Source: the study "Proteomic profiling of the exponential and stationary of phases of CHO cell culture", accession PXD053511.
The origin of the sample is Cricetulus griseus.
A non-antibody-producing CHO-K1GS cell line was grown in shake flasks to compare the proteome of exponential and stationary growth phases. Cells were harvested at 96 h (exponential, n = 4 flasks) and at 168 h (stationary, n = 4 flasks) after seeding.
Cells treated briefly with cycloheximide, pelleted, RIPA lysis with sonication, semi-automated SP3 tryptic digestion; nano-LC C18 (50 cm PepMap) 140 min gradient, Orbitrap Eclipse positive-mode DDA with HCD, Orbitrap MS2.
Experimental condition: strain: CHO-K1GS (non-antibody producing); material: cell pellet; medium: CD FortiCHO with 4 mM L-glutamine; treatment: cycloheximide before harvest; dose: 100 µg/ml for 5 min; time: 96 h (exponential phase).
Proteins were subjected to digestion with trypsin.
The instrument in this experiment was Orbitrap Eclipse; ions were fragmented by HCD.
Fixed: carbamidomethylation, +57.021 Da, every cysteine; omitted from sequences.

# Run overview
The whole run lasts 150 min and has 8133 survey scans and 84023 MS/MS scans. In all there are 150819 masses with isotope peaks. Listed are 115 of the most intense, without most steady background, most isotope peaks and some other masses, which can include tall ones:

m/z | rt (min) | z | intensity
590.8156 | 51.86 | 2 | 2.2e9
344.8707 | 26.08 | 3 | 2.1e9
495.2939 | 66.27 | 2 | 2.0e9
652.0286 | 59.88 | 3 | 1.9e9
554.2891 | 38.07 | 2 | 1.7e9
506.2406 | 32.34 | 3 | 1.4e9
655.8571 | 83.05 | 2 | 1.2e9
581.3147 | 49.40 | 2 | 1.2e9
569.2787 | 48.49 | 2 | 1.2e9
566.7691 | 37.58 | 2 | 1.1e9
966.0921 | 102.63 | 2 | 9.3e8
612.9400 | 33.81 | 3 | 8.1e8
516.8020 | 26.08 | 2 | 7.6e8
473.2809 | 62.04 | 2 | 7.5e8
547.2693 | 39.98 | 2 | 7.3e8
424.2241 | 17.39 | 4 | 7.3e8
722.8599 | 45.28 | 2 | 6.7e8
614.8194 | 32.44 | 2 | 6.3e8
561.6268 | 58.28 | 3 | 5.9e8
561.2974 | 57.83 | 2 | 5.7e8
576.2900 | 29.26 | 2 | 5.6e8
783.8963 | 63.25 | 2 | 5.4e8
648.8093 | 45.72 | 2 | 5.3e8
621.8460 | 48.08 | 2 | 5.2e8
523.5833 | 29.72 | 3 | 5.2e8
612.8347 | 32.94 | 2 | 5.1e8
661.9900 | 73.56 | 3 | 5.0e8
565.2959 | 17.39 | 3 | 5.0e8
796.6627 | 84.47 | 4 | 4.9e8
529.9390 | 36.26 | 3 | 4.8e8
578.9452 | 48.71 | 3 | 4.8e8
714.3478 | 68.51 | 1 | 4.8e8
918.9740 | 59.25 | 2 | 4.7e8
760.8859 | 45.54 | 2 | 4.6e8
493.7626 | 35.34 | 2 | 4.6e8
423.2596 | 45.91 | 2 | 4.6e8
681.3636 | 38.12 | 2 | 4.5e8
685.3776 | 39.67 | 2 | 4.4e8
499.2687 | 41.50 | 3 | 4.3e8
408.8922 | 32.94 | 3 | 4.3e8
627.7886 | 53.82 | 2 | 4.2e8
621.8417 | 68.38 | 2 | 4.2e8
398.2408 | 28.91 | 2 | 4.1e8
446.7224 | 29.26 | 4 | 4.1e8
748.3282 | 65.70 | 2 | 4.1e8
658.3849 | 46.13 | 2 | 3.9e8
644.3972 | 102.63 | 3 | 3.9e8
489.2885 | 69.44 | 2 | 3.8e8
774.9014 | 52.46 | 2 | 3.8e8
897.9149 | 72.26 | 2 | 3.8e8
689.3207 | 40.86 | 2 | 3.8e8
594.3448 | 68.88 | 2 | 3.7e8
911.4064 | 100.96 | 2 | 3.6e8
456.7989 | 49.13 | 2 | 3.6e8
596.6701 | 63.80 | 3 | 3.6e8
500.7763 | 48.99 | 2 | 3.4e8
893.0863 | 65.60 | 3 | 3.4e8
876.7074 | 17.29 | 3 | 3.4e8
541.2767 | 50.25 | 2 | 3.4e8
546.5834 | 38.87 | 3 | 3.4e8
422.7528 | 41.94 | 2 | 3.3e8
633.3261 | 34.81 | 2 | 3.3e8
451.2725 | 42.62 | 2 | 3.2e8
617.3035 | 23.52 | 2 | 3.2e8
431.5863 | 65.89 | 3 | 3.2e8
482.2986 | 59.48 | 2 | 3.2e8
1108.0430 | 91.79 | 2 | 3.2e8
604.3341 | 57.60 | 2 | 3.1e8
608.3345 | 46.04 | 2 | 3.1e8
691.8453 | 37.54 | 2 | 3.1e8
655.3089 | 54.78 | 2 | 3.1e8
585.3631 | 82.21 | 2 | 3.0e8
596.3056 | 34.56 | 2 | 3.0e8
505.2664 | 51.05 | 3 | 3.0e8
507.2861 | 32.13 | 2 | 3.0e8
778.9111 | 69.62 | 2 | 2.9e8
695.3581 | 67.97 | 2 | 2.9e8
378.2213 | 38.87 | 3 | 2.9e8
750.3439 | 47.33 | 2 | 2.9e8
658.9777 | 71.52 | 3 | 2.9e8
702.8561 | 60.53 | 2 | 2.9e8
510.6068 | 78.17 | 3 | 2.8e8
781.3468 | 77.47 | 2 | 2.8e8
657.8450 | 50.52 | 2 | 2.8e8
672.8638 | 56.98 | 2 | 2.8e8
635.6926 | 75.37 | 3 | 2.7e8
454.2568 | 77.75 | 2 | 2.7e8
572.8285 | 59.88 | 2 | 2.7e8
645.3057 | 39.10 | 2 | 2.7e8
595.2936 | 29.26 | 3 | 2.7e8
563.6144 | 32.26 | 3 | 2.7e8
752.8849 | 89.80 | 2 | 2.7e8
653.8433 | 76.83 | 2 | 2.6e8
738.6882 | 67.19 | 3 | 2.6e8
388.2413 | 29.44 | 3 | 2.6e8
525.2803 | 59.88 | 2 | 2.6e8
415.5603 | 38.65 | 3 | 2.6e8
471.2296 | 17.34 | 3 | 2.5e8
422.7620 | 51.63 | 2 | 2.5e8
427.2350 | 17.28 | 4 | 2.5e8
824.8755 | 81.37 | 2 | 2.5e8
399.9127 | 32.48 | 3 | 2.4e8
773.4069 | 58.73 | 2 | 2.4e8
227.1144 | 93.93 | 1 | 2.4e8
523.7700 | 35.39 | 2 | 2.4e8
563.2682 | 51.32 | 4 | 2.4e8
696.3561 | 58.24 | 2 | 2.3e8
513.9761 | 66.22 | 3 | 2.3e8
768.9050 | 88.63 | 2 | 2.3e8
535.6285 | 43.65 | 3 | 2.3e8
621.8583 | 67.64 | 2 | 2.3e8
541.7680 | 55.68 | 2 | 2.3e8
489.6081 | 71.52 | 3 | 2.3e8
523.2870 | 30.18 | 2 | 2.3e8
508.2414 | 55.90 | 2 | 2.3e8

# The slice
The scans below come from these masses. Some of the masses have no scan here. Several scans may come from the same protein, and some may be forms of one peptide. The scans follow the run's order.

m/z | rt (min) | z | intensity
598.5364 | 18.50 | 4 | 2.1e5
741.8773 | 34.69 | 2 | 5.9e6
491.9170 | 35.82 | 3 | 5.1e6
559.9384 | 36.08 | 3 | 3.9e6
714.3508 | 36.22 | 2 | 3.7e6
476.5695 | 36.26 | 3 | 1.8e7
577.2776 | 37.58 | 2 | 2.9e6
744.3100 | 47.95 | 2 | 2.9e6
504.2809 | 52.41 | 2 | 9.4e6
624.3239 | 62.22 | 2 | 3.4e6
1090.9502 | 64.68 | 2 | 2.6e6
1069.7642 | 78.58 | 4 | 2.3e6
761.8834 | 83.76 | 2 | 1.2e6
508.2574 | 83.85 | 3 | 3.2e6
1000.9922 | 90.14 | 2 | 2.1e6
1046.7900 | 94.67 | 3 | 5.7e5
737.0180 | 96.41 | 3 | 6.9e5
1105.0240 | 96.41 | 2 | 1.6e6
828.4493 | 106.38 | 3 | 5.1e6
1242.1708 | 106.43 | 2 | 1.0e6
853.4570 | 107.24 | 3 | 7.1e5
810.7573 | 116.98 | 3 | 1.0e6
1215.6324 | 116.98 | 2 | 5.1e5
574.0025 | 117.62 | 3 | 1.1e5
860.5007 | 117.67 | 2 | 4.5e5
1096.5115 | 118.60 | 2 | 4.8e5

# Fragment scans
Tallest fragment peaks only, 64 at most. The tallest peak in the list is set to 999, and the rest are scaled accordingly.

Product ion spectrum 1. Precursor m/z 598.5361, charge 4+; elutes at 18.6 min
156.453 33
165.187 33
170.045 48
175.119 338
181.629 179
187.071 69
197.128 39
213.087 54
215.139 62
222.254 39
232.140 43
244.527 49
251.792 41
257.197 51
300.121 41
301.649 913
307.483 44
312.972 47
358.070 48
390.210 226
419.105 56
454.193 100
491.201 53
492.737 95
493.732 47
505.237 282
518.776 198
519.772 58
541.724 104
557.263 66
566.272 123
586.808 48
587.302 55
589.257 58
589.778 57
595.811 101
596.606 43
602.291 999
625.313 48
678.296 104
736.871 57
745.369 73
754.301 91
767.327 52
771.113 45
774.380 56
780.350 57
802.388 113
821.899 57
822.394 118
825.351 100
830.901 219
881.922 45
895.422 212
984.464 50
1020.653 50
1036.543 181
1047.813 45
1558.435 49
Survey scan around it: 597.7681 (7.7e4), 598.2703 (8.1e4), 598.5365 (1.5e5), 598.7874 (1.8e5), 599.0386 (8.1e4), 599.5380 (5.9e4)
Top candidate: KKPAPDAQAEPGPSDGGGEPDGSAR, probability 0.90
Source protein: LOW QUALITY PROTEIN: la-related protein 1 isoform X2 (Larp1, A0A8C2MEK4)
Ions assigned:
- 602.291: y(6)
- 301.649: y(6)^2+
- 175.119: y(1)
- 505.237: y(5)
- 390.210: y(4)
- 830.901: b(18)^2+
- 895.422: b(19)^2+
- 518.776: b(10)^2+
- 1036.543: b(10)
- 822.394: b(18)-NH3^2+
- 802.388: b(17)^2+
- 678.296: y(15)^2+
- 595.811: b(12)^2+
- 454.193: int. PGPSD
- 745.369: b(15)^2+
- 187.071: int. DA
- 821.899: b(18)-H2O^2+
- 587.302: b(12)-NH3^2+
- 213.087: int. PD
- 257.197: b(2)
- 586.808: b(12)-H2O^2+
- 300.121: int. PSD

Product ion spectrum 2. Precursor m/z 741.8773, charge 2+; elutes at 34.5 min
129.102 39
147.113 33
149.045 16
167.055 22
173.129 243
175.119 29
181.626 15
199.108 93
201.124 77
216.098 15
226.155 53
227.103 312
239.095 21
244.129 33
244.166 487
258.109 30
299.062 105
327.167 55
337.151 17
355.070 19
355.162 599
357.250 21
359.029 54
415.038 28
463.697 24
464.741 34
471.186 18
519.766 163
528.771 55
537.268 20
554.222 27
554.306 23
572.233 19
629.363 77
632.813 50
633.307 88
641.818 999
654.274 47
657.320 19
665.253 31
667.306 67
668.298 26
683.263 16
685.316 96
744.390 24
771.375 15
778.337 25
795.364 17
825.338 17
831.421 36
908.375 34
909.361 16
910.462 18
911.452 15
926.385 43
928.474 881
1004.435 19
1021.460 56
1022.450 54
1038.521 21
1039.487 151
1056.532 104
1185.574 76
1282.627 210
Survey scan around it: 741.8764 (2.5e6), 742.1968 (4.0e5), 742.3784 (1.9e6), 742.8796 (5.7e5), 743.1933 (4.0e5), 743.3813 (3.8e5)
Top candidate: TVPEQPSDGNTIPK, probability 0.99
Source protein: CCAAT/enhancer-binding protein zeta (Cebpz, G3HX93)
Ions assigned:
- 641.818: y(12)^2+
- 928.474: y(9)
- 355.162: int. PEQ
- 244.166: y(2)
- 227.103: int. PE
- 173.129: a(2)
- 1282.627: y(12)
- 519.766: y(10)-H2O^2+
- 1056.532: y(10)
- 199.108: int. PE-CO
- 633.307: y(12)-NH3^2+
- 629.363: y(6)
- 201.124: b(2)
- 1185.574: y(11)
- 528.771: y(10)^2+
- 226.155: y(2)-H2O
- 632.813: y(12)-H2O^2+
- 654.274: int. PEQPSD
- 129.102: y(1)-H2O
- 831.421: y(8)
- 464.741: y(9)^2+
- 147.113: y(1)
- 258.109: int. EQ
- 744.390: y(7)
- 357.250: y(3)
- 1038.521: y(10)-H2O
- 537.268: b(5)-H2O
- 572.233: int. PSDGNT
- 910.462: y(9)-H2O
- 471.186: int. PSDGN
- 337.151: int. PEQ-H2O
- 911.452: y(9)-NH3
- 216.098: int. NT

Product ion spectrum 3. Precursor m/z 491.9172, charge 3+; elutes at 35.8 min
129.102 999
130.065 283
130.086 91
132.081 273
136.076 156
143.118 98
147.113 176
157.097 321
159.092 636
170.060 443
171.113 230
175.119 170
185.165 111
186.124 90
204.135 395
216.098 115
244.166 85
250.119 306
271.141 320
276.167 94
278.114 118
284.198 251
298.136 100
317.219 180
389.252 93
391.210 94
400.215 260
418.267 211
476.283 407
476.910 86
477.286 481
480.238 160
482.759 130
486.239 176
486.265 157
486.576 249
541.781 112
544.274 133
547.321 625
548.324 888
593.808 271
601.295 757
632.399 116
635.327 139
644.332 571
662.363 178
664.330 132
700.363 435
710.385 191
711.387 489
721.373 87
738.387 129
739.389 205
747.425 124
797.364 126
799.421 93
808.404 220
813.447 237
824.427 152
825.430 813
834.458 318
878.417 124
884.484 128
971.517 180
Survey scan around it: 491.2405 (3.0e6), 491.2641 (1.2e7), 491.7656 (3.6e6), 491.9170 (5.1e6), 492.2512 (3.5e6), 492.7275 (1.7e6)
Top candidate: WTSQHSDTLTLGK, probability 0.99
Source protein: LOW QUALITY PROTEIN: la-related protein 1 isoform X2 (Larp1, A0A8C2MEK4)
Ions assigned:
- 129.102: y(1)-H2O
- 159.092: immonium W
- 644.332: y(12)^2+
- 204.135: y(2)
- 834.458: y(8)
- 593.808: y(11)^2+
- 486.576: prec-NH3^3+ isotope
- 418.267: y(4)
- 971.517: y(9)
- 317.219: y(3)
- 486.239: prec-NH3^3+
- 147.113: y(1)
- 486.265: y(9)^2+
- 635.327: y(12)-H2O^2+
- 747.425: y(7)
- 632.399: y(6)
- 541.781: y(10)-NH3^2+
- 130.086: y(1)-NH3
- 186.124: y(2)-H2O
Further peaks fit a co-eluting peptide: GVNYASITR [z=2] - b(2) 157.097, y(1) 175.119, b(3) 271.141, y(2) 276.167, y(3) 389.252, y(4) 476.283, y(5) 547.321, y(6) 710.385, y(7) 824.427

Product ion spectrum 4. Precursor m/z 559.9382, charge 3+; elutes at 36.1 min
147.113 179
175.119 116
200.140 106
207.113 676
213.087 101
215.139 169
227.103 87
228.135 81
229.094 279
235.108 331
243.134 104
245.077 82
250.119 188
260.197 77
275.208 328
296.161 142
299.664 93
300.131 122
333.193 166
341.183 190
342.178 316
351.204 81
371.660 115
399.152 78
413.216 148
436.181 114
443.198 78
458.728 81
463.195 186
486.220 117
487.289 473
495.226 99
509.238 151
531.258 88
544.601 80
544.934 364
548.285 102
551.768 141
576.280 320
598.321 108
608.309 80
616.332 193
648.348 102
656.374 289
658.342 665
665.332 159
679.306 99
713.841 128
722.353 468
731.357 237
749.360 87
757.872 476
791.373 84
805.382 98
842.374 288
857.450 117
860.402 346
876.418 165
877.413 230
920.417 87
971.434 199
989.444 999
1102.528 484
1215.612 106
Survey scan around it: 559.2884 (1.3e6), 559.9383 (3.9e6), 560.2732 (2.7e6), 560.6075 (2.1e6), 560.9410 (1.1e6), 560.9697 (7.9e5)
Top candidate: YANNLIEEDEPDKK, probability 0.99
Source protein: CCAAT/enhancer-binding protein zeta (Cebpz, G3HX93)
Ions assigned:
- 989.444: y(8)
- 207.113: a(2)
- 1102.528: y(9)
- 757.872: y(13)^2+
- 487.289: y(4)
- 722.353: y(12)^2+
- 860.402: y(7)
- 235.108: b(2)
- 275.208: y(2)
- 576.280: b(5)
- 342.178: int. NNL
- 229.094: int. NN
- 731.357: y(6)
- 971.434: y(8)-H2O
- 616.332: y(5)
- 341.183: int. PDK
- 463.195: b(4)
- 147.113: y(1)
- 215.139: int. IE-CO
- 665.332: y(11)^2+
- 413.216: int. ANNL
- 551.768: y(9)^2+
- 713.841: y(12)-NH3^2+
- 300.131: int. ANN
- 486.220: y(8)-H2O^2+
- 598.321: y(5)-H2O
- 1215.612: y(10)
- 200.140: int. NL-CO
- 243.134: int. IE
- 548.285: a(5)
- 213.087: int. PD
- 495.226: y(8)^2+
- 299.664: y(5)-H2O^2+
- 227.103: int. EP
- 749.360: y(13)-NH3^2+
- 245.077: int. ED
- 228.135: int. NL
- 608.309: y(10)^2+

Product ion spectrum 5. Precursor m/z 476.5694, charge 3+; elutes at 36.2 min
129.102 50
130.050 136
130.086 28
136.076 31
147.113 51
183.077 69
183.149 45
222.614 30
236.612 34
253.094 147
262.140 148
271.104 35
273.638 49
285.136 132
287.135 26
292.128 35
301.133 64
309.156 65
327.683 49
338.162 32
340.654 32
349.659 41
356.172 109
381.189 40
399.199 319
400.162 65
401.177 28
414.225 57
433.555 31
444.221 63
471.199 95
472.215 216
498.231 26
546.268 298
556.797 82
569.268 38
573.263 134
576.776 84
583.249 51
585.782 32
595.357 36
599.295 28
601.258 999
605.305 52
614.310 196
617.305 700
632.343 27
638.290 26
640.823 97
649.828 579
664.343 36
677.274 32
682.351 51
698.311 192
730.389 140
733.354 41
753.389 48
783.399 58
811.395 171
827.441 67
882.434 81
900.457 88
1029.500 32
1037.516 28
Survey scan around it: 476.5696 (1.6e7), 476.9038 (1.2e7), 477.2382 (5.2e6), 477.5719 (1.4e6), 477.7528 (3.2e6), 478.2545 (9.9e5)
Top candidate: [Acetyl]-SADREPLAFHDK, probability 0.99
Source protein: CCAAT/enhancer-binding protein zeta (Cebpz, G3HX93)
Ions assigned:
- 601.258: b(5)
- 617.305: y(5)
- 649.828: y(11)^2+
- 399.199: y(3)
- 546.268: y(4)
- 472.215: b(4)
- 614.310: y(10)^2+
- 698.311: b(6)
- 811.395: b(7)
- 262.140: y(2)
- 253.094: int. HD
- 730.389: y(6)
- 130.050: b(1)
- 573.263: a(5)
- 285.136: int. FH
- 356.172: int. AFH
- 640.823: y(11)-H2O^2+
- 471.199: int. AFHD
- 556.797: y(9)^2+
- 882.434: b(8)
- 183.077: b(2)-H2O
- 827.441: y(7)
- 309.156: y(5)^2+
- 400.162: int. FHD
- 301.133: b(5)^2+
- 444.221: a(4)
- 783.399: a(7)
- 414.225: y(7)^2+
- 605.305: y(10)-H2O^2+
- 147.113: y(1)
- 583.249: b(5)-H2O
- 129.102: y(1)-H2O
- 273.638: y(4)^2+
- 349.659: b(6)^2+
- 381.189: y(3)-H2O
- 292.128: b(5)-H2O^2+
- 236.612: b(4)^2+
- 340.654: b(6)-H2O^2+
- 1029.500: b(9)
- 433.555: y(11)^3+
- 130.086: y(1)-NH3
- 599.295: y(5)-H2O
- 401.177: int. DRE
- 498.231: int. DREP

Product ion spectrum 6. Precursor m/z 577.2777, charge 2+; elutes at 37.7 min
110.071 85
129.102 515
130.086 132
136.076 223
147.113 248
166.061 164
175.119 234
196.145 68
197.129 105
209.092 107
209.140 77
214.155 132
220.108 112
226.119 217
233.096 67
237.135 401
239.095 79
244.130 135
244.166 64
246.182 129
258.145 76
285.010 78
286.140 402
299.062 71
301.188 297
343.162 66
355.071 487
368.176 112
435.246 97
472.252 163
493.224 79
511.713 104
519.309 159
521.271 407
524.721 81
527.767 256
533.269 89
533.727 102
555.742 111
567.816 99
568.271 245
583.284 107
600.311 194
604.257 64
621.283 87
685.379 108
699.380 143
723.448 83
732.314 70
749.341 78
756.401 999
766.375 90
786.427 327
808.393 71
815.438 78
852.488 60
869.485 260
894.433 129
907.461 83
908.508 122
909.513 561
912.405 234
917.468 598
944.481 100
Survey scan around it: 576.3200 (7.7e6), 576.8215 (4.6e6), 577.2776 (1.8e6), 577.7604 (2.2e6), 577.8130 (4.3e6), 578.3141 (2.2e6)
Top candidate: QIYQQCWK, probability 0.90
Source protein: MAC-inhibitory protein (Cd59, A0A9J7H2U5)
Ions assigned:
- 129.102: y(1)-H2O
- 147.113: y(1)
- 568.271: prec-H2O^2+
- 912.405: y(6)
- 136.076: immonium Y
- 214.155: a(2)
- 130.086: y(1)-NH3
- 533.269: b(4)
- 621.283: y(4)
- 493.224: y(3)
- 749.341: y(5)
- 732.314: y(5)-NH3
- 604.257: y(4)-NH3

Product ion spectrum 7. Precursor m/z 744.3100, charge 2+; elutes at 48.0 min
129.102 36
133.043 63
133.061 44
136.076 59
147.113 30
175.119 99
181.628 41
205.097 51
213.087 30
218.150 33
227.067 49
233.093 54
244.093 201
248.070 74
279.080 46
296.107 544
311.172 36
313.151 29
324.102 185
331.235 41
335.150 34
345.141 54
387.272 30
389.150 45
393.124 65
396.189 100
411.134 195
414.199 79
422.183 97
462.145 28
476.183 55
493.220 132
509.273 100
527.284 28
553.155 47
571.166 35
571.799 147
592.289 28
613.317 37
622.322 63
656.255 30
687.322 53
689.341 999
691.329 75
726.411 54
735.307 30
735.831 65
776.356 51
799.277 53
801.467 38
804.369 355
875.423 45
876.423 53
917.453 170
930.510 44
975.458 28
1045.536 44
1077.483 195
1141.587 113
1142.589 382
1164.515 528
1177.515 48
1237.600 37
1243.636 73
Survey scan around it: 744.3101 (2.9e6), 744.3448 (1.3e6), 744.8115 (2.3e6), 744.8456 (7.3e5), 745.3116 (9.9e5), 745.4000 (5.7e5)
Top candidate: CYSCLDPVASCR, probability 0.99
Source protein: MAC-inhibitory protein (Cd59, A0A9J7H2U5)
Ions assigned:
- 689.341: y(6)
- 296.107: a(2)
- 1164.515: y(10)
- 804.369: y(7)
- 1077.483: y(9)
- 411.134: b(3)
- 324.102: b(2)
- 917.453: y(8)
- 493.220: y(4)
- 175.119: y(1)
- 422.183: y(3)
- 248.070: int. SC
- 393.124: b(3)-H2O
- 133.043: a(1)
- 136.076: immonium Y
- 476.183: int. SCLD
- 799.277: b(6)
- 553.155: b(4)-H2O
- 389.150: int. CLD
- 571.166: b(4)
- 335.150: y(2)
- 213.087: int. DP
- 735.307: prec-H2O^2+
- 592.289: y(5)

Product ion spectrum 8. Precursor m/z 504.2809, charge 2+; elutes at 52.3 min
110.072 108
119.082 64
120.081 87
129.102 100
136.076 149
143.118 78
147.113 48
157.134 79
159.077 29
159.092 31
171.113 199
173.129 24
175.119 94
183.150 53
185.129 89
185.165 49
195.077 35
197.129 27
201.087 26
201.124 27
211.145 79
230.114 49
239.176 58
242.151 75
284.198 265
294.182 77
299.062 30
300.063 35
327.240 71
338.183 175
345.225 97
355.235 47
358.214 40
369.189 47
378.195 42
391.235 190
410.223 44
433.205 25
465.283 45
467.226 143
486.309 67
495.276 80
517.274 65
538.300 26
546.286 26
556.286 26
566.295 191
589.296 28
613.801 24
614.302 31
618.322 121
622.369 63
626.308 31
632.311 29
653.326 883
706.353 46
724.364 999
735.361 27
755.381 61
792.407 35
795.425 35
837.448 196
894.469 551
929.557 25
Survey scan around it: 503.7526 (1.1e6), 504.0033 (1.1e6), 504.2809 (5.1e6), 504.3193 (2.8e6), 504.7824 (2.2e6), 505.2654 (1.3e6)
Top candidate: LGLASVEYR, probability 0.99
Source protein: MAC-inhibitory protein (Cd59, A0A9J7H2U5)
Ions assigned:
- 724.364: y(6)
- 653.326: y(5)
- 894.469: y(8)
- 284.198: b(3)
- 171.113: b(2)
- 837.448: y(7)
- 566.295: y(4)
- 338.183: y(2)
- 136.076: immonium Y
- 467.226: y(3)
- 175.119: y(1)
- 185.129: int. LA
- 495.276: prec-H2O^2+
- 157.134: int. LA-CO
- 143.118: a(2)
- 242.151: int. GLA
- 327.240: a(4)
- 355.235: b(4)
- 706.353: y(6)-H2O
- 410.223: y(7)-H2O^2+
- 159.077: int. AS

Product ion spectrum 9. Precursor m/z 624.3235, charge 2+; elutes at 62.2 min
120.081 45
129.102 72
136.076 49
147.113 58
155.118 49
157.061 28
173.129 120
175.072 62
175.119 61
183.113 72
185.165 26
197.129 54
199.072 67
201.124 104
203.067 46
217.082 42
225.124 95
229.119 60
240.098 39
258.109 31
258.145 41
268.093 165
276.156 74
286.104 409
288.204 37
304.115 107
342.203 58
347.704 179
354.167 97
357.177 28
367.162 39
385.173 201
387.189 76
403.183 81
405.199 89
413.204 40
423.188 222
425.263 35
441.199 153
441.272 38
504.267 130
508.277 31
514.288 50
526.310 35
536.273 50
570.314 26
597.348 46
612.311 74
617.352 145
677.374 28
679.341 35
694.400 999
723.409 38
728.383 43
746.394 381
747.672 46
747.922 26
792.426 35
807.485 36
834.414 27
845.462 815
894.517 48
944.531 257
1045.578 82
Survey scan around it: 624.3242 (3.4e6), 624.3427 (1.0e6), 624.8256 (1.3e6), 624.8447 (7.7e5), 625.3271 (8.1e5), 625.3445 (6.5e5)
Top candidate: DSTVVEIVEEK, probability 0.99
Source protein: LOW QUALITY PROTEIN: la-related protein 1 isoform X2 (Larp1, A0A8C2MEK4)
Ions assigned:
- 845.462: y(7)
- 286.104: b(3)-H2O
- 746.394: y(6)
- 944.531: y(8)
- 385.173: b(4)-H2O
- 617.352: y(5)
- 504.267: y(4)
- 173.129: int. TV-CO
- 304.115: b(3)
- 201.124: int. TV
- 405.199: y(3)
- 1045.578: y(9)
- 403.183: b(4)
- 387.189: y(3)-H2O
- 276.156: y(2)
- 129.102: y(1)-H2O
- 183.113: int. TV-H2O
- 175.072: a(2)
- 229.119: int. VE
- 147.113: y(1)
- 342.203: int. VEI
- 514.288: y(9)-H2O^2+
- 203.067: b(2)
- 728.383: y(6)-H2O
- 258.145: y(2)-H2O
- 441.272: int. VVEI

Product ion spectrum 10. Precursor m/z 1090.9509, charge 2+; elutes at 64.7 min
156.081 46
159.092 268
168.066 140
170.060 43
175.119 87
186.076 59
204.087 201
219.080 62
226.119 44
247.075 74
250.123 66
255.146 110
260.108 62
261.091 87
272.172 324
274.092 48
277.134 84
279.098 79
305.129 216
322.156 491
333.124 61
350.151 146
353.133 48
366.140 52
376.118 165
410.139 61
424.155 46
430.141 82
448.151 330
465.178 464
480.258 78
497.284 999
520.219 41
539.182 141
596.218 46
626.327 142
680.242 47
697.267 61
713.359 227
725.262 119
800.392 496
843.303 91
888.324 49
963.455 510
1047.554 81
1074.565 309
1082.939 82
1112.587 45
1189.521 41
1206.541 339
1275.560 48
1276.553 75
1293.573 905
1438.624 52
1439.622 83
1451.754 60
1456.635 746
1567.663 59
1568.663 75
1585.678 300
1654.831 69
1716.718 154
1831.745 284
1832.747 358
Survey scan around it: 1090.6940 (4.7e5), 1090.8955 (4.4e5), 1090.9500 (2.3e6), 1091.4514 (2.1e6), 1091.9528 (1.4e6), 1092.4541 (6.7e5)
Top candidate: WYDMEYSNEYSSEPQPR, probability 0.99
Source protein: CCAAT/enhancer-binding protein zeta (Cebpz, G3HX93)
Ions assigned:
- 497.284: y(4)
- 1293.573: y(11)
- 1456.635: y(12)
- 963.455: y(8)
- 800.392: y(7)
- 322.156: a(2)
- 465.178: b(3)
- 1832.747: y(15) isotope
- 1206.541: y(10)
- 272.172: y(2)
- 1585.678: y(13)
- 1831.745: y(15)
- 159.092: immonium W
- 713.359: y(6)
- 376.118: int. DME
- 1716.718: y(14)
- 350.151: b(2)
- 626.327: y(5)
- 539.182: int. YDME
- 725.262: b(5)
- 255.146: y(2)-NH3
- 261.091: int. ME
- 175.119: y(1)
- 1439.622: y(12)-NH3
- 279.098: int. YD
- 480.258: y(4)-NH3
- 1568.663: y(13)-NH3
- 1276.553: y(11)-NH3
- 247.075: int. DM
- 219.080: int. DM-CO
- 410.139: int. YDM
- 697.267: a(5)
- 1567.663: y(13)-H2O
- 1438.624: y(12)-H2O
- 888.324: b(6)
- 1275.560: y(11)-H2O
- 424.155: int. MEY
- 596.218: b(4)
- 226.119: int. PQ
- 1189.521: y(10)-NH3

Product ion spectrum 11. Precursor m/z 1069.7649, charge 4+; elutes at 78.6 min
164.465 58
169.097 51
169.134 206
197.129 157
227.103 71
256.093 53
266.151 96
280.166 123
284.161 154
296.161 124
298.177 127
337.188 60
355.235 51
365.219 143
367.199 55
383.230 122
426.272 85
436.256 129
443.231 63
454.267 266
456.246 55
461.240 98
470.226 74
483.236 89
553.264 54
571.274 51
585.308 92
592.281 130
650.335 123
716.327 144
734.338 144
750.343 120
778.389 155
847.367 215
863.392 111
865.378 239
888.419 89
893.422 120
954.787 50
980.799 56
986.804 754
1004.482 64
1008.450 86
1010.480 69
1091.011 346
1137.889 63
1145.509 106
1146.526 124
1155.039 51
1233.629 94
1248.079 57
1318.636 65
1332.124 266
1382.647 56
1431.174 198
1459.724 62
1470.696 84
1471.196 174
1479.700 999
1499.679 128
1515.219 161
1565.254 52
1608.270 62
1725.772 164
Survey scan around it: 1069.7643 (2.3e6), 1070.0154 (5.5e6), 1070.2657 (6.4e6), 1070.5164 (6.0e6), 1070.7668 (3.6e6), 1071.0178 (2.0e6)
Top candidate: GSEPVTYMPVSVAPPTPAWQPETKPEPAWHDQDETSSVK, probability 0.99
Source protein: LOW QUALITY PROTEIN: la-related protein 1 isoform X2 (Larp1, A0A8C2MEK4)
Ions assigned:
- 1479.700: y(26)^2+
- 986.804: y(26)^3+
- 1091.011: y(19)^2+
- 454.267: int. PVSVA
- 1332.124: y(23)^2+
- 865.378: b(8)
- 847.367: b(8)-H2O
- 169.134: int. PV-CO
- 1431.174: y(25)^2+
- 1471.196: y(26)-NH3^2+
- 1725.772: y(15)
- 1515.219: y(27)^2+
- 197.129: int. PV
- 284.161: int. PVS
- 734.338: b(7)
- 716.327: b(7)-H2O
- 365.219: int. VAPP
- 592.281: int. PVTYM
- 1499.679: y(13)
- 298.177: int. PVT
- 296.161: int. PPT
- 1146.526: y(20)-NH3^2+
- 650.335: y(6)
- 280.166: int. PVT-H2O
- 383.230: int. PVSV
- 893.422: y(8)
- 750.343: y(13)^2+
- 863.392: y(15)^2+
- 1145.509: y(10)
- 461.240: int. PVTY
- 266.151: int. APP
- 483.236: int. PAWQ
- 888.419: y(23)^3+
- 1008.450: y(9)
- 1470.696: y(26)-H2O^2+
- 470.226: b(5)
- 227.103: int. EP
- 1010.480: y(27)^3+
- 1318.636: b(13)
- 1137.889: y(31)^3+
- 1608.270: y(29)^2+
- 1248.079: y(21)^2+
- 1382.647: y(24)^2+
- 367.199: int. APPT
- 456.246: int. PETK
- 553.264: b(6)-H2O
- 256.093: b(3)-H2O
- 571.274: b(6)
- 1155.039: y(20)^2+
- 169.097: int. AP

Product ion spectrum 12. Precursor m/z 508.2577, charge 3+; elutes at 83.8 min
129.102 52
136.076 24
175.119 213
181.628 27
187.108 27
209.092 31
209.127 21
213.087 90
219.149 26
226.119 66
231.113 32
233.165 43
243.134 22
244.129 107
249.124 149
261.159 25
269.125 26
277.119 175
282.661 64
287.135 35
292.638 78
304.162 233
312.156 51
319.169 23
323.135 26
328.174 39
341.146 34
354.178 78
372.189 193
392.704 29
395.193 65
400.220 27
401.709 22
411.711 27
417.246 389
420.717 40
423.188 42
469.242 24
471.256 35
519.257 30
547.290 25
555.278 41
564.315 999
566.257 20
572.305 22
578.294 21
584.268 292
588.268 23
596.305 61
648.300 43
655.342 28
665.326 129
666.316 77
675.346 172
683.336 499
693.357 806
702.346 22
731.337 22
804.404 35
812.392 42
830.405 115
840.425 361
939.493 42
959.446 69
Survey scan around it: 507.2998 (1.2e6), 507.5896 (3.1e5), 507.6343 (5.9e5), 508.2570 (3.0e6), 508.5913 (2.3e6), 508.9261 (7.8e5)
Top candidate: DKQPDVFEFLER, probability 0.99
Source protein: CCAAT/enhancer-binding protein zeta (Cebpz, G3HX93)
Ions assigned:
- 564.315: y(4)
- 693.357: y(5)
- 683.336: b(6)
- 417.246: y(3)
- 840.425: y(6)
- 584.268: b(5)
- 304.162: y(2)
- 175.119: y(1)
- 372.189: b(3)
- 277.119: int. FE
- 675.346: y(5)-H2O
- 249.124: int. FE-CO
- 665.326: b(6)-H2O
- 830.405: b(7)
- 244.129: b(2)
- 213.087: int. PD
- 354.178: b(3)-H2O
- 292.638: b(5)^2+
- 666.316: b(6)-NH3
- 959.446: b(8)
- 226.119: b(2)-H2O
- 282.661: y(4)^2+
- 312.156: int. PDV
- 233.165: int. FL-CO
- 939.493: y(7)
- 812.392: b(7)-H2O
- 420.717: y(6)^2+
- 287.135: y(2)-NH3
- 341.146: int. QPD
- 519.257: y(8)-NH3^2+
- 655.342: a(6)
- 411.711: y(6)-H2O^2+
- 400.220: y(3)-NH3
- 261.159: int. FL
- 547.290: y(4)-NH3
- 469.242: b(4)
- 588.268: int. PDVFE
- 243.134: int. LE
- 209.127: y(3)^2+
- 566.257: b(5)-H2O

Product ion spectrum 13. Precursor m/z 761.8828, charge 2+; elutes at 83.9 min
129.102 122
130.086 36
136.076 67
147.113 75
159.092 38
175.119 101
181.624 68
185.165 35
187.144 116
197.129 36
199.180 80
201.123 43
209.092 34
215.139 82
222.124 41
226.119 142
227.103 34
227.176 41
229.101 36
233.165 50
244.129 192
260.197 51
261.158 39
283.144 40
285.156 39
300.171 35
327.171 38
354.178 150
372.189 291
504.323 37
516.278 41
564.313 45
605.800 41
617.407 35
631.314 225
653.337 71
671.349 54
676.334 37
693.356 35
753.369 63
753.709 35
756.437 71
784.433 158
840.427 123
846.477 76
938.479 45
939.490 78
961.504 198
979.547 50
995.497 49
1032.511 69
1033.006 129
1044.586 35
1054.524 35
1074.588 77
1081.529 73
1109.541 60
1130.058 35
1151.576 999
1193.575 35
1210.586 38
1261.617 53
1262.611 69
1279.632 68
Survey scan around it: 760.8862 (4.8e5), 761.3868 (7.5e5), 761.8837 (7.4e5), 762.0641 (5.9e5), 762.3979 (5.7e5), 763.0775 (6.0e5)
Same neutral mass as scan 12, at another charge and at about the same time. The peaks in common include that scan's b(2), b(3), y(1), y(4), y(5), y(6) and y(7).
Top candidate: DKQPDVFEFLER, probability 0.99
Source protein: CCAAT/enhancer-binding protein zeta (Cebpz, G3HX93)
Ions assigned:
- 1151.576: y(9)
- 372.189: b(3)
- 631.314: y(10)-H2O^2+
- 244.129: b(2)
- 354.178: b(3)-H2O
- 226.119: b(2)-H2O
- 840.427: y(6)
- 175.119: y(1)
- 939.490: y(7)
- 1262.611: y(10)-NH3
- 1279.632: y(10)
- 753.369: prec-NH3^2+
- 1261.617: y(10)-H2O
- 233.165: int. FL-CO
- 564.313: y(4)
- 261.158: int. FL
- 676.334: y(5)-NH3
- 1054.524: y(8)
- 693.356: y(5)
- 227.103: b(2)-NH3

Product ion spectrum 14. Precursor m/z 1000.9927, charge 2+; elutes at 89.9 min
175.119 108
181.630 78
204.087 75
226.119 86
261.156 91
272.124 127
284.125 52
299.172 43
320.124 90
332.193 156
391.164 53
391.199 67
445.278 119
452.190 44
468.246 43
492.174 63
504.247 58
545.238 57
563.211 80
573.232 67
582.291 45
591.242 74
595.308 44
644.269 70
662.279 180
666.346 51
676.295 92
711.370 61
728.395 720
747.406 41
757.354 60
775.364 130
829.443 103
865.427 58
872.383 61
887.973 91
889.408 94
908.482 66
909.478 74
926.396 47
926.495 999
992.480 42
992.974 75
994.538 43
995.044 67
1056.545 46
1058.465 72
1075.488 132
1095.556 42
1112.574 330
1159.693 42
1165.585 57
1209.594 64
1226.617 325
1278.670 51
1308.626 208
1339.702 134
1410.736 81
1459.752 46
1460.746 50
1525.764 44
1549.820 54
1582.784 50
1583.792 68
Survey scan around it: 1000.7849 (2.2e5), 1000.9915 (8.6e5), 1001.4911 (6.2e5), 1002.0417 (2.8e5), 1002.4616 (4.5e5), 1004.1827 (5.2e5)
Top candidate: VGDFGDAINWPTPGEIANK, probability 0.99
Source protein: LOW QUALITY PROTEIN: la-related protein 1 isoform X2 (Larp1, A0A8C2MEK4)
Ions assigned:
- 926.495: y(9)
- 728.395: y(7)
- 1112.574: y(10)
- 1226.617: y(11)
- 662.279: b(7)
- 332.193: y(3)
- 1339.702: y(12)
- 1075.488: b(10)
- 775.364: b(8)
- 272.124: b(3)
- 445.278: y(4)
- 829.443: y(8)
- 889.408: b(9)
- 261.156: y(2)
- 320.124: int. GDF
- 1410.736: y(13)
- 992.974: prec-NH3^2+ isotope
- 591.242: b(6)
- 909.478: y(9)-H2O isotope
- 1058.465: b(10)-NH3
- 644.269: b(7)-H2O
- 1583.792: y(15) isotope
- 573.232: b(6)-H2O
- 908.482: y(9)-H2O
- 1209.594: y(11)-NH3
- 711.370: y(7)-NH3
- 872.383: b(9)-NH3
- 757.354: b(8)-H2O
- 865.427: y(16)^2+
- 391.164: int. FGDA
- 284.125: int. PGE
- 1582.784: y(15)
- 582.291: int. PGEIAN
- 1525.764: y(14)
- 595.308: int. PTPGEI
- 468.246: int. PGEIA
- 299.172: int. AIN
- 992.480: prec-NH3^2+
- 1095.556: y(10)-NH3

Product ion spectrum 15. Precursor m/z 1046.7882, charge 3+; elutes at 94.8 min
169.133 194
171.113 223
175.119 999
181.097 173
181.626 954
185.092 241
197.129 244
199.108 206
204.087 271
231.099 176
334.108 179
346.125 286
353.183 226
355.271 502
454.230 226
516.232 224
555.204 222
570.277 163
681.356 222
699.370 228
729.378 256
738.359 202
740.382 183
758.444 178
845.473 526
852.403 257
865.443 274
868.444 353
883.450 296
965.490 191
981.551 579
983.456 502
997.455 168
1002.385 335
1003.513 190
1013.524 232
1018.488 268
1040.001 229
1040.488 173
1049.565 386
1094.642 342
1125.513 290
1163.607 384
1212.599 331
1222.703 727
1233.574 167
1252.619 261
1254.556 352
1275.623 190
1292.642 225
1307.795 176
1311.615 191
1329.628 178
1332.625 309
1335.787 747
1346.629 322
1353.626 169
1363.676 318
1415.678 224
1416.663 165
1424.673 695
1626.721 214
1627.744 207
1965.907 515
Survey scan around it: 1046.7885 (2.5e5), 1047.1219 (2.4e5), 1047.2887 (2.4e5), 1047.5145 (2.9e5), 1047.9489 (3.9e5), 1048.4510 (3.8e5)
Top candidate: AVTEDPEEADEEESDEAENGFSLEEVLR, probability 0.90
Source protein: CCAAT/enhancer-binding protein zeta (Cebpz, G3HX93)
Ions assigned:
- 175.119: y(1)
- 845.473: y(7)
- 1049.565: y(9)
- 1163.607: y(10)
- 1363.676: y(12)
- 1292.642: y(11)
- 516.232: b(5)
- 171.113: b(2)
- 738.359: y(13)-NH3^2+
- 1275.623: y(11)-NH3
- 758.444: y(6)

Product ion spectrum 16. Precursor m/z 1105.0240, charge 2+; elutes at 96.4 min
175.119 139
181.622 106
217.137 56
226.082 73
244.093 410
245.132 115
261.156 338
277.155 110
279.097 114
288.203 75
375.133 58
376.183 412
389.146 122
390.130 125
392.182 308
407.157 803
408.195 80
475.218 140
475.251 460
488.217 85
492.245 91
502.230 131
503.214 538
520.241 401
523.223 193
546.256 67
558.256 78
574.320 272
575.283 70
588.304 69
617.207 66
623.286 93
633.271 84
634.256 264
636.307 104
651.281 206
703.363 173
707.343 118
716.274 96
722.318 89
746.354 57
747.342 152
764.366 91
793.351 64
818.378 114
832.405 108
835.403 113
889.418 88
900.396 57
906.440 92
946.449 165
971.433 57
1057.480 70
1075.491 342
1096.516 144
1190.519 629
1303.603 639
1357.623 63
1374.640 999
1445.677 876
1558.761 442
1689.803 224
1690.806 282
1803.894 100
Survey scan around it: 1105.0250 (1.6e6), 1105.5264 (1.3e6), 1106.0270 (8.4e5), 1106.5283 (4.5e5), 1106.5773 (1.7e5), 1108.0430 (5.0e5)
Top candidate: QDYLMLAALDENEEVVDGGK, probability 0.99
Source protein: CCAAT/enhancer-binding protein zeta (Cebpz, G3HX93)
Ions assigned:
- 1374.640: y(13)
- 1445.677: y(14)
- 407.157: b(3)
- 1303.603: y(12)
- 1190.519: y(11)
- 503.214: b(4)-NH3
- 475.251: y(5)
- 1558.761: y(15)
- 376.183: y(4)
- 244.093: b(2)
- 520.241: b(4)
- 1075.491: y(10)
- 261.156: y(3)
- 392.182: int. DYL
- 1690.806: y(16) isotope
- 574.320: y(6)
- 634.256: b(5)-NH3
- 1689.803: y(16)
- 651.281: b(5)
- 523.223: int. DYLM
- 703.363: y(7)
- 946.449: y(9)
- 747.342: b(6)-NH3
- 1096.516: prec-NH3^2+
- 502.230: b(4)-H2O
- 390.130: b(3)-NH3
- 389.146: b(3)-H2O
- 245.132: int. LM
- 279.097: int. DY
- 818.378: b(7)-NH3
- 835.403: b(7)
- 277.155: int. YL
- 832.405: y(8)
- 623.286: a(5)
- 906.440: b(8)
- 764.366: b(6)
- 492.245: a(4)
- 889.418: b(8)-NH3
- 633.271: b(5)-H2O
- 408.195: int. YLM
- 226.082: b(2)-H2O
- 1057.480: y(10)-H2O
- 1357.623: y(13)-NH3
- 746.354: b(6)-H2O
- 217.137: int. LM-CO

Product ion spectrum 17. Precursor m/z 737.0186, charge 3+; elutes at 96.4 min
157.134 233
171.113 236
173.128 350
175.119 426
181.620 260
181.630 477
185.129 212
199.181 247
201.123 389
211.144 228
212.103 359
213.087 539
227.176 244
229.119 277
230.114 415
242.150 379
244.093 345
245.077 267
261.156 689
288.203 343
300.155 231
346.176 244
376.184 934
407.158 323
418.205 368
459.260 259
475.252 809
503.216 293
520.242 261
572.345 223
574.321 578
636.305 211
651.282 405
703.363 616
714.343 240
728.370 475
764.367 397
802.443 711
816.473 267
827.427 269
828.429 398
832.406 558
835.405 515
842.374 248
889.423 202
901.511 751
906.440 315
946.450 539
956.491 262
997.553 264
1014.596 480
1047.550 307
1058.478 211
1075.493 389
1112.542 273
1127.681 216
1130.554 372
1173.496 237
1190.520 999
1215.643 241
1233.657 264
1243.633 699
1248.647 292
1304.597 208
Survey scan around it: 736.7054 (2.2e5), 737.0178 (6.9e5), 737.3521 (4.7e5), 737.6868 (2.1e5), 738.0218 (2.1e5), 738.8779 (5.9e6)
The same neutral mass as scan 16, in a different charge state and at about the same time. Shared peaks include scan 16's y(4), y(5), y(6), y(7), y(8), y(9), y(10) and y(11).
Top candidate: QDYLMLAALDENEEVVDGGK, probability 0.98
Source protein: CCAAT/enhancer-binding protein zeta (Cebpz, G3HX93)
Ions assigned:
- 1190.520: y(11)
- 376.184: y(4)
- 475.252: y(5)
- 261.156: y(3)
- 703.363: y(7)
- 574.321: y(6)
- 832.406: y(8)
- 946.450: y(9)
- 835.405: b(7)
- 651.282: b(5)
- 764.367: b(6)
- 201.123: int. LD-CO
- 1075.493: y(10)
- 244.093: b(2)
- 407.158: b(3)
- 906.440: b(8)
- 503.216: b(4)-NH3
- 229.119: int. LD
- 245.077: int. DE
- 520.242: b(4)
- 714.343: y(14)-H2O^2+
- 1173.496: y(11)-NH3
- 157.134: int. LA-CO
- 300.155: int. ALD
- 185.129: int. LA
- 889.423: b(8)-NH3

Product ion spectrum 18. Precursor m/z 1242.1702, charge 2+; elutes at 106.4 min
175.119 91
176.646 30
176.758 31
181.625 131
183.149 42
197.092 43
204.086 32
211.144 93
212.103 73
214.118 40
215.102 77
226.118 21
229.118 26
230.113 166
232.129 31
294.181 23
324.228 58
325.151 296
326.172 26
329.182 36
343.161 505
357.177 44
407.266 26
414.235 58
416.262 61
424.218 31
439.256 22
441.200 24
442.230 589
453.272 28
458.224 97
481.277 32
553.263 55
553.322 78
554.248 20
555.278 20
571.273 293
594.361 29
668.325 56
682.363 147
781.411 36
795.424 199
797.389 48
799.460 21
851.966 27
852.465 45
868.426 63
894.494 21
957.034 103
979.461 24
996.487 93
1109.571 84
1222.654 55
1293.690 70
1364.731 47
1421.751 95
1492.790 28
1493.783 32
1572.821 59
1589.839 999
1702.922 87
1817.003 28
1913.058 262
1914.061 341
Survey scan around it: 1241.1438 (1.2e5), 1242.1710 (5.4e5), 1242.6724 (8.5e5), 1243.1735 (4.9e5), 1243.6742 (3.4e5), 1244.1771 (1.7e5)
Top candidate: [Acetyl]-ATQVEPLLPAGAALLQADEHGLAR, probability 0.99
Source protein: LOW QUALITY PROTEIN: la-related protein 1 isoform X2 (Larp1, A0A8C2MEK4)
Ions assigned:
- 1589.839: y(16)
- 442.230: b(4)
- 343.161: b(3)
- 1914.061: y(19) isotope
- 325.151: b(3)-H2O
- 571.273: b(5)
- 1913.058: y(19)
- 795.424: y(16)^2+
- 230.113: int. TQ
- 682.363: y(6)
- 957.034: y(19)^2+
- 458.224: int. TQVE
- 1421.751: y(14)
- 211.144: int. PL
- 996.487: y(9)
- 175.119: y(1)
- 1702.922: y(17)
- 1109.571: y(10)
- 553.322: y(5)
- 215.102: b(2)
- 212.103: int. TQ-H2O
- 1293.690: y(12)
- 868.426: y(8)
- 416.262: y(4)
- 1572.821: y(16)-NH3
- 324.228: int. PLL
- 414.235: a(4)
- 668.325: b(6)
- 553.263: b(5)-H2O
- 1222.654: y(11)
- 797.389: y(7)
- 1364.731: y(13)
- 852.465: y(17)^2+ isotope
- 357.177: int. QVE
- 197.092: b(2)-H2O
- 183.149: int. PL-CO
- 329.182: int. TQV
- 781.411: b(7)
- 1493.783: y(15) isotope
- 481.277: int. PAGAAL
- 424.218: b(4)-H2O
- 453.272: int. EPLL
- 1492.790: y(15)
- 851.966: y(17)^2+
- 229.118: int. VE
- 326.172: int. VEP
- 979.461: y(9)-NH3
- 439.256: int. VEPL
- 226.118: int. PAG
- 894.494: b(8)
- 554.248: b(5)-NH3

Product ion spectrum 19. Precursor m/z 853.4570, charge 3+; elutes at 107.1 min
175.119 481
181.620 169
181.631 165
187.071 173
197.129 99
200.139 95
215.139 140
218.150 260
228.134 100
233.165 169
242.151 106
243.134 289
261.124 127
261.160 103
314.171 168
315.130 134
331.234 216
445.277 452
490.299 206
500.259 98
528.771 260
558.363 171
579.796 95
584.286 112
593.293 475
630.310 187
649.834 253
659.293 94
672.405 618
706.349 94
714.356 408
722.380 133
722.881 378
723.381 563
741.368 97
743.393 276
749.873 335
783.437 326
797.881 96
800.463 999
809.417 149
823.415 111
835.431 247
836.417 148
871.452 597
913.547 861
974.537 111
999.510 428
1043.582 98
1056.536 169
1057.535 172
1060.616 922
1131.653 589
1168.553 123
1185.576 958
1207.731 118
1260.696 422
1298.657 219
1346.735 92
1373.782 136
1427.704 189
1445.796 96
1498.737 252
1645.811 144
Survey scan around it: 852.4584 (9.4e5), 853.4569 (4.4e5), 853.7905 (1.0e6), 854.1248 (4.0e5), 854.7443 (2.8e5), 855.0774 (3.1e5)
Top candidate: KGTIDDLQQGELEAFIQNLNLAK, probability 0.99
Source protein: CCAAT/enhancer-binding protein zeta (Cebpz, G3HX93)
Ions assigned:
- 800.463: y(7)
- 1185.576: b(11)
- 1060.616: y(9)
- 913.547: y(8)
- 672.405: y(6)
- 871.452: b(8)
- 1131.653: y(10)
- 593.293: b(11)^2+
- 445.277: y(4)
- 999.510: b(9)
- 1260.696: y(11)
- 714.356: b(13)^2+
- 749.873: b(14)^2+
- 783.437: y(7)-NH3
- 243.134: int. EL
- 743.393: b(7)
- 528.771: b(10)^2+
- 218.150: y(2)
- 649.834: b(12)^2+
- 1498.737: b(14)
- 1298.657: b(12)
- 331.234: y(3)
- 1427.704: b(13)
- 630.310: b(6)
- 187.071: int. GE
- 1057.535: b(19)^2+
- 558.363: y(5)
- 1056.536: b(10)
- 233.165: int. FI-CO
- 314.171: int. LEA
- 1645.811: b(15)
- 215.139: int. TI
- 1373.782: y(12)
- 315.130: int. QGE
- 1168.553: b(11)-NH3
- 584.286: b(11)-H2O^2+
- 823.415: b(15)^2+
- 242.151: int. LQ
- 261.160: int. FI
- 228.134: int. NL
- 197.129: int. TI-H2O
- 1043.582: y(9)-NH3
- 500.259: b(9)^2+
- 200.139: y(2)-H2O

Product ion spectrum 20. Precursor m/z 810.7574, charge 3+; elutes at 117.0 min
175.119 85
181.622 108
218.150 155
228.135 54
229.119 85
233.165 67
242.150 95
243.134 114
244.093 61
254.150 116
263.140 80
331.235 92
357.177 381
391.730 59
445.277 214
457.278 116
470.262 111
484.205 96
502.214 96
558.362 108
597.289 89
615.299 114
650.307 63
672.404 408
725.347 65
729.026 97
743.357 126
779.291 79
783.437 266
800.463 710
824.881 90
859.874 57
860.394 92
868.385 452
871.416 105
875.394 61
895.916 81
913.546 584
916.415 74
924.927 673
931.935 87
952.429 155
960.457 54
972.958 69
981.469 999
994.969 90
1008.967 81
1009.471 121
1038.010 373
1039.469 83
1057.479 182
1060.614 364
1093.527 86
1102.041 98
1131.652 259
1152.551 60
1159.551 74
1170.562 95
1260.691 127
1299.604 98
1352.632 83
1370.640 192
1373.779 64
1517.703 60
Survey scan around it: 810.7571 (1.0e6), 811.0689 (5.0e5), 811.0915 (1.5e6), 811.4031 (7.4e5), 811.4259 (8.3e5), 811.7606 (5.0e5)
Compared with scan 19, the neutral mass is about 128.10 Da lighter. The peaks in common include scan 19's y(5), y(6), y(7), y(8), y(9), y(10), y(11) and y(12). Shifted by that mass: that scan's b(6) to 502.214 (b(5) here), b(7) to 615.299 (b(6) here), b(8) to 743.357 (b(7) here), b(9) to 871.416 (b(8) here), b(11) to 1057.479 (b(10) here).
Top candidate: GTIDDLQQGELEAFIQNLNLAK, probability 0.99
Source protein: CCAAT/enhancer-binding protein zeta (Cebpz, G3HX93)
Ions assigned:
- 800.463: y(7)
- 913.546: y(8)
- 672.404: y(6)
- 357.177: int. DLQ
- 1060.614: y(9)
- 783.437: y(7)-NH3
- 1131.652: y(10)
- 445.277: y(4)
- 1370.640: b(13)
- 1057.479: b(10)
- 218.150: y(2)
- 1260.691: y(11)
- 743.357: b(7)
- 254.150: b(3)-H2O
- 457.278: y(8)^2+
- 243.134: int. EL
- 615.299: b(6)
- 558.362: y(5)
- 871.416: b(8)
- 1299.604: b(12)
- 502.214: b(5)
- 484.205: b(5)-H2O
- 242.150: int. LQ
- 1170.562: b(11)
- 331.235: y(3)
- 597.289: b(6)-H2O
- 229.119: int. ID
- 1352.632: b(13)-H2O
- 1039.469: b(10)-H2O
- 725.347: b(7)-H2O
- 1373.779: y(12)
- 1517.703: b(14)
- 1152.551: b(11)-H2O
- 228.135: int. NL

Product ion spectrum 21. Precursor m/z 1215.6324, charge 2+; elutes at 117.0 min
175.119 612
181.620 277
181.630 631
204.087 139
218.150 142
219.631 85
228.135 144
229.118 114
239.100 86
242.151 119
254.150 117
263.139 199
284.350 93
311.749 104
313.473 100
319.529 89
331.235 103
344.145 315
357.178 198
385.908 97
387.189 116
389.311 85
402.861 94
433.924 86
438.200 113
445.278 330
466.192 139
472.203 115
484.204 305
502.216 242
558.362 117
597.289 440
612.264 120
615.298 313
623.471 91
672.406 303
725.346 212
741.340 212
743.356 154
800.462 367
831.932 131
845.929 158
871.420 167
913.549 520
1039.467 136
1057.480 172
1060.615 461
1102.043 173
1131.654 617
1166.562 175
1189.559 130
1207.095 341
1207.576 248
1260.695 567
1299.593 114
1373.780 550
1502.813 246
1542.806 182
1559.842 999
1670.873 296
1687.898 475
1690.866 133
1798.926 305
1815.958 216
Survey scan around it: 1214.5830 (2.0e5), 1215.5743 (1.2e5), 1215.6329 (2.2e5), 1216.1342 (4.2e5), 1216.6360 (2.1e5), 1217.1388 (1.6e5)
The same neutral mass as scan 20, in a different charge state and at about the same time. The peaks in common include scan 20's y(5), y(6), y(7), y(8), y(9), y(10), y(11) and y(12).
Top candidate: GTIDDLQQGELEAFIQNLNLAK, probability 0.99
Source protein: CCAAT/enhancer-binding protein zeta (Cebpz, G3HX93)
Ions assigned:
- 1559.842: y(14)
- 1131.654: y(10)
- 1260.695: y(11)
- 1373.780: y(12)
- 913.549: y(8)
- 1687.898: y(15)
- 1060.615: y(9)
- 597.289: b(6)-H2O
- 800.462: y(7)
- 445.278: y(4)
- 344.145: int. IDD
- 615.298: b(6)
- 484.204: b(5)-H2O
- 1798.926: y(16)-NH3
- 672.406: y(6)
- 1670.873: y(15)-NH3
- 1502.813: y(13)
- 502.216: b(5)
- 1815.958: y(16)
- 725.346: b(7)-H2O
- 357.178: int. DLQ
- 1542.806: y(14)-NH3
- 1057.480: b(10)
- 871.420: b(8)
- 743.356: b(7)
- 228.135: int. NL
- 218.150: y(2)
- 1039.467: b(10)-H2O
- 242.151: int. LQ
- 558.362: y(5)
- 254.150: b(3)-H2O
- 387.189: b(4)
- 472.203: int. DDLQ
- 229.118: int. ID
- 1299.593: b(12)
- 331.235: y(3)

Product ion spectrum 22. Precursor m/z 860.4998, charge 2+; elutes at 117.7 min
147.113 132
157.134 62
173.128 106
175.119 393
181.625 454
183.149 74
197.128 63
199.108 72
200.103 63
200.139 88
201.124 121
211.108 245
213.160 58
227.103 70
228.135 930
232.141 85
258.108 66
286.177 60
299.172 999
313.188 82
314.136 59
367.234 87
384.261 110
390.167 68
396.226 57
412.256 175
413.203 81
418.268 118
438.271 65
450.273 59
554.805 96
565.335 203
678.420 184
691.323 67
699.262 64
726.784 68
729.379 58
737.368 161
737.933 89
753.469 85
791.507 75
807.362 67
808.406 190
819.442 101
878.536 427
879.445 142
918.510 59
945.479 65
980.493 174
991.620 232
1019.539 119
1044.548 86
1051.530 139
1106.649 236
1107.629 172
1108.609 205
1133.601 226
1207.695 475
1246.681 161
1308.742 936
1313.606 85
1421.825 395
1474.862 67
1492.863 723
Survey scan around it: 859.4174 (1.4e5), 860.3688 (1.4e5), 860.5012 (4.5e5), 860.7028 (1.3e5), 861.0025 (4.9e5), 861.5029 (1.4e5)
Top candidate: VQALTTDISLIFSALK, probability 0.99
Source protein: LOW QUALITY PROTEIN: la-related protein 1 isoform X2 (Larp1, A0A8C2MEK4)
Ions assigned:
- 299.172: b(3)
- 1308.742: y(12)
- 228.135: b(2)
- 1492.863: y(14)
- 1207.695: y(11)
- 878.536: y(8)
- 1421.825: y(13)
- 211.108: b(2)-NH3
- 1106.649: y(10)
- 991.620: y(9)
- 565.335: y(5)
- 678.420: y(6)
- 412.256: b(4)
- 147.113: y(1)
- 201.124: int. IS
- 418.268: y(4)
- 384.261: a(4)
- 173.128: int. IS-CO
- 737.933: y(14)-H2O^2+
- 200.139: a(2)
- 313.188: int. QAL
- 791.507: y(7)
- 1474.862: y(14)-H2O
- 200.103: int. QA
- 286.177: int. ALT
- 729.379: b(7)
Further peaks fit a co-eluting peptide: AMGTLLNTVITEMIGR [z=2] - y(1) 175.119, y(2) 232.141, y(7) 819.442, y(8) 918.510, y(10) 1133.601, y(11) 1246.681

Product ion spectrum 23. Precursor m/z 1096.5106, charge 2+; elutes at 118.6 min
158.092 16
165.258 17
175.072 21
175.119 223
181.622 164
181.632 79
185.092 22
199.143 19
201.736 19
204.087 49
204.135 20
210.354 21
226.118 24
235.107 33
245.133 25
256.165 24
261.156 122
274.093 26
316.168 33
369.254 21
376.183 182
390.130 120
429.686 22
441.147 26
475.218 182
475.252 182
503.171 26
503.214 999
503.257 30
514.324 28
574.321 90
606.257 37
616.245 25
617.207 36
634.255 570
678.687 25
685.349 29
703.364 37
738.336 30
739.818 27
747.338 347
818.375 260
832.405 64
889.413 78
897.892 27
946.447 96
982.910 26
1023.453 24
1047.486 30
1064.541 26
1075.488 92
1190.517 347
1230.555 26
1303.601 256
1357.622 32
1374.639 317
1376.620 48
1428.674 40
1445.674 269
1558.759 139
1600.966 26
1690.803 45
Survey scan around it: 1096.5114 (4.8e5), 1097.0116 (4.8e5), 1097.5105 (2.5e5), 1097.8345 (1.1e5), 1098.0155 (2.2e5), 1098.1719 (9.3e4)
Relative to scan 16, this peptide measures about 17.03 Da lighter. Shared peaks include that scan's y(8), y(9), y(10), y(11), y(12), y(13), y(14) and y(15). Shifted by that mass: that scan's b(3) to 390.130, b(4) to 503.214, b(5) to 634.255, b(6) to 747.338, b(7) to 818.375.
Top candidate: [Gln->pyro-Glu]-QDYLMLAALDENEEVVDGGK, probability 0.99
Source protein: CCAAT/enhancer-binding protein zeta (Cebpz, G3HX93)
Ions assigned:
- 503.214: b(4)
- 634.255: b(5)
- 1190.517: y(11)
- 747.338: b(6)
- 1374.639: y(13)
- 1445.674: y(14)
- 818.375: b(7)
- 1303.601: y(12)
- 475.218: a(4)
- 376.183: y(4)
- 475.252: y(5)
- 1558.759: y(15)
- 261.156: y(3)
- 390.130: b(3)
- 946.447: y(9)
- 1075.488: y(10)
- 574.321: y(6)
- 889.413: b(8)
- 832.405: y(8)
- 606.257: a(5)
- 703.364: y(7)
- 316.168: int. MLA
- 1357.622: y(13)-NH3
- 685.349: y(7)-H2O
- 616.245: b(5)-H2O
- 245.133: int. LM
- 256.165: int. LAA
- 204.135: y(2)
- 199.143: int. VV

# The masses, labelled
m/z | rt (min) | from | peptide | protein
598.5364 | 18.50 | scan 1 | KKPAPDAQAEPGPSDGGGEPDGSAR | Larp1
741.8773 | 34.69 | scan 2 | TVPEQPSDGNTIPK | Cebpz
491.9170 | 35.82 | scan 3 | WTSQHSDTLTLGK | Larp1
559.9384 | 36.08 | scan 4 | YANNLIEEDEPDKK | Cebpz
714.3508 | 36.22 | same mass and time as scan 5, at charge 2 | [Acetyl]-SADREPLAFHDK | Cebpz
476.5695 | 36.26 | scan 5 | [Acetyl]-SADREPLAFHDK | Cebpz
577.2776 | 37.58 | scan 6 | QIYQQCWK | Cd59
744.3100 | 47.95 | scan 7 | CYSCLDPVASCR | Cd59
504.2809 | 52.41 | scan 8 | LGLASVEYR | Cd59
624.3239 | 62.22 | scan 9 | DSTVVEIVEEK | Larp1
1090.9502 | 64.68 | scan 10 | WYDMEYSNEYSSEPQPR | Cebpz
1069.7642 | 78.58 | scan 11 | GSEPVTYMPVSVAPPTPAWQPETKPEPAWHDQDETSSVK | Larp1
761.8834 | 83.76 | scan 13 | DKQPDVFEFLER | Cebpz
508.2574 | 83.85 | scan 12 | DKQPDVFEFLER | Cebpz
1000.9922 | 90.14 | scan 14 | VGDFGDAINWPTPGEIANK | Larp1
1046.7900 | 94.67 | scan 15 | AVTEDPEEADEEESDEAENGFSLEEVLR | Cebpz
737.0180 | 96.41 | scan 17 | QDYLMLAALDENEEVVDGGK | Cebpz
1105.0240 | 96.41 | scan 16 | QDYLMLAALDENEEVVDGGK | Cebpz
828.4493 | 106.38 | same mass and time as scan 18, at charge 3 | [Acetyl]-ATQVEPLLPAGAALLQADEHGLAR | Larp1
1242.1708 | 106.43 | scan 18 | [Acetyl]-ATQVEPLLPAGAALLQADEHGLAR | Larp1
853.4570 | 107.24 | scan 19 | KGTIDDLQQGELEAFIQNLNLAK | Cebpz
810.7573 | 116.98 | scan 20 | GTIDDLQQGELEAFIQNLNLAK | Cebpz
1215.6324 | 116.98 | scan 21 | GTIDDLQQGELEAFIQNLNLAK | Cebpz
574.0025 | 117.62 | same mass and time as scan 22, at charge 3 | VQALTTDISLIFSALK | Larp1
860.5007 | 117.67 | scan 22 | VQALTTDISLIFSALK | Larp1
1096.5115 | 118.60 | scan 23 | [Gln->pyro-Glu]-QDYLMLAALDENEEVVDGGK | Cebpz

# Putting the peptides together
- Scans 1, 3, 9, 11, 14, 18 and 22: 7 peptides of LOW QUALITY PROTEIN: la-related protein 1 isoform X2 (Larp1, A0A8C2MEK4). These scans cover residues 2-50, 140-158, 263-301, 422-448 and 1060-1072 of its 1072 residues.
- Scans 2, 4, 5, 10, 12, 13, 15, 16, 17, 19, 20, 21 and 23: 9 peptides of CCAAT/enhancer-binding protein zeta (Cebpz, G3HX93). These scans cover residues 2-13, 20-47, 53-109, 143-156, 160-171 and 182-198 of its 1051 residues.
- Scans 6, 7 and 8: 3 peptides of MAC-inhibitory protein (Cd59, A0A9J7H2U5). These scans cover residues 26-37, 57-64 and 77-85 of its 134 residues.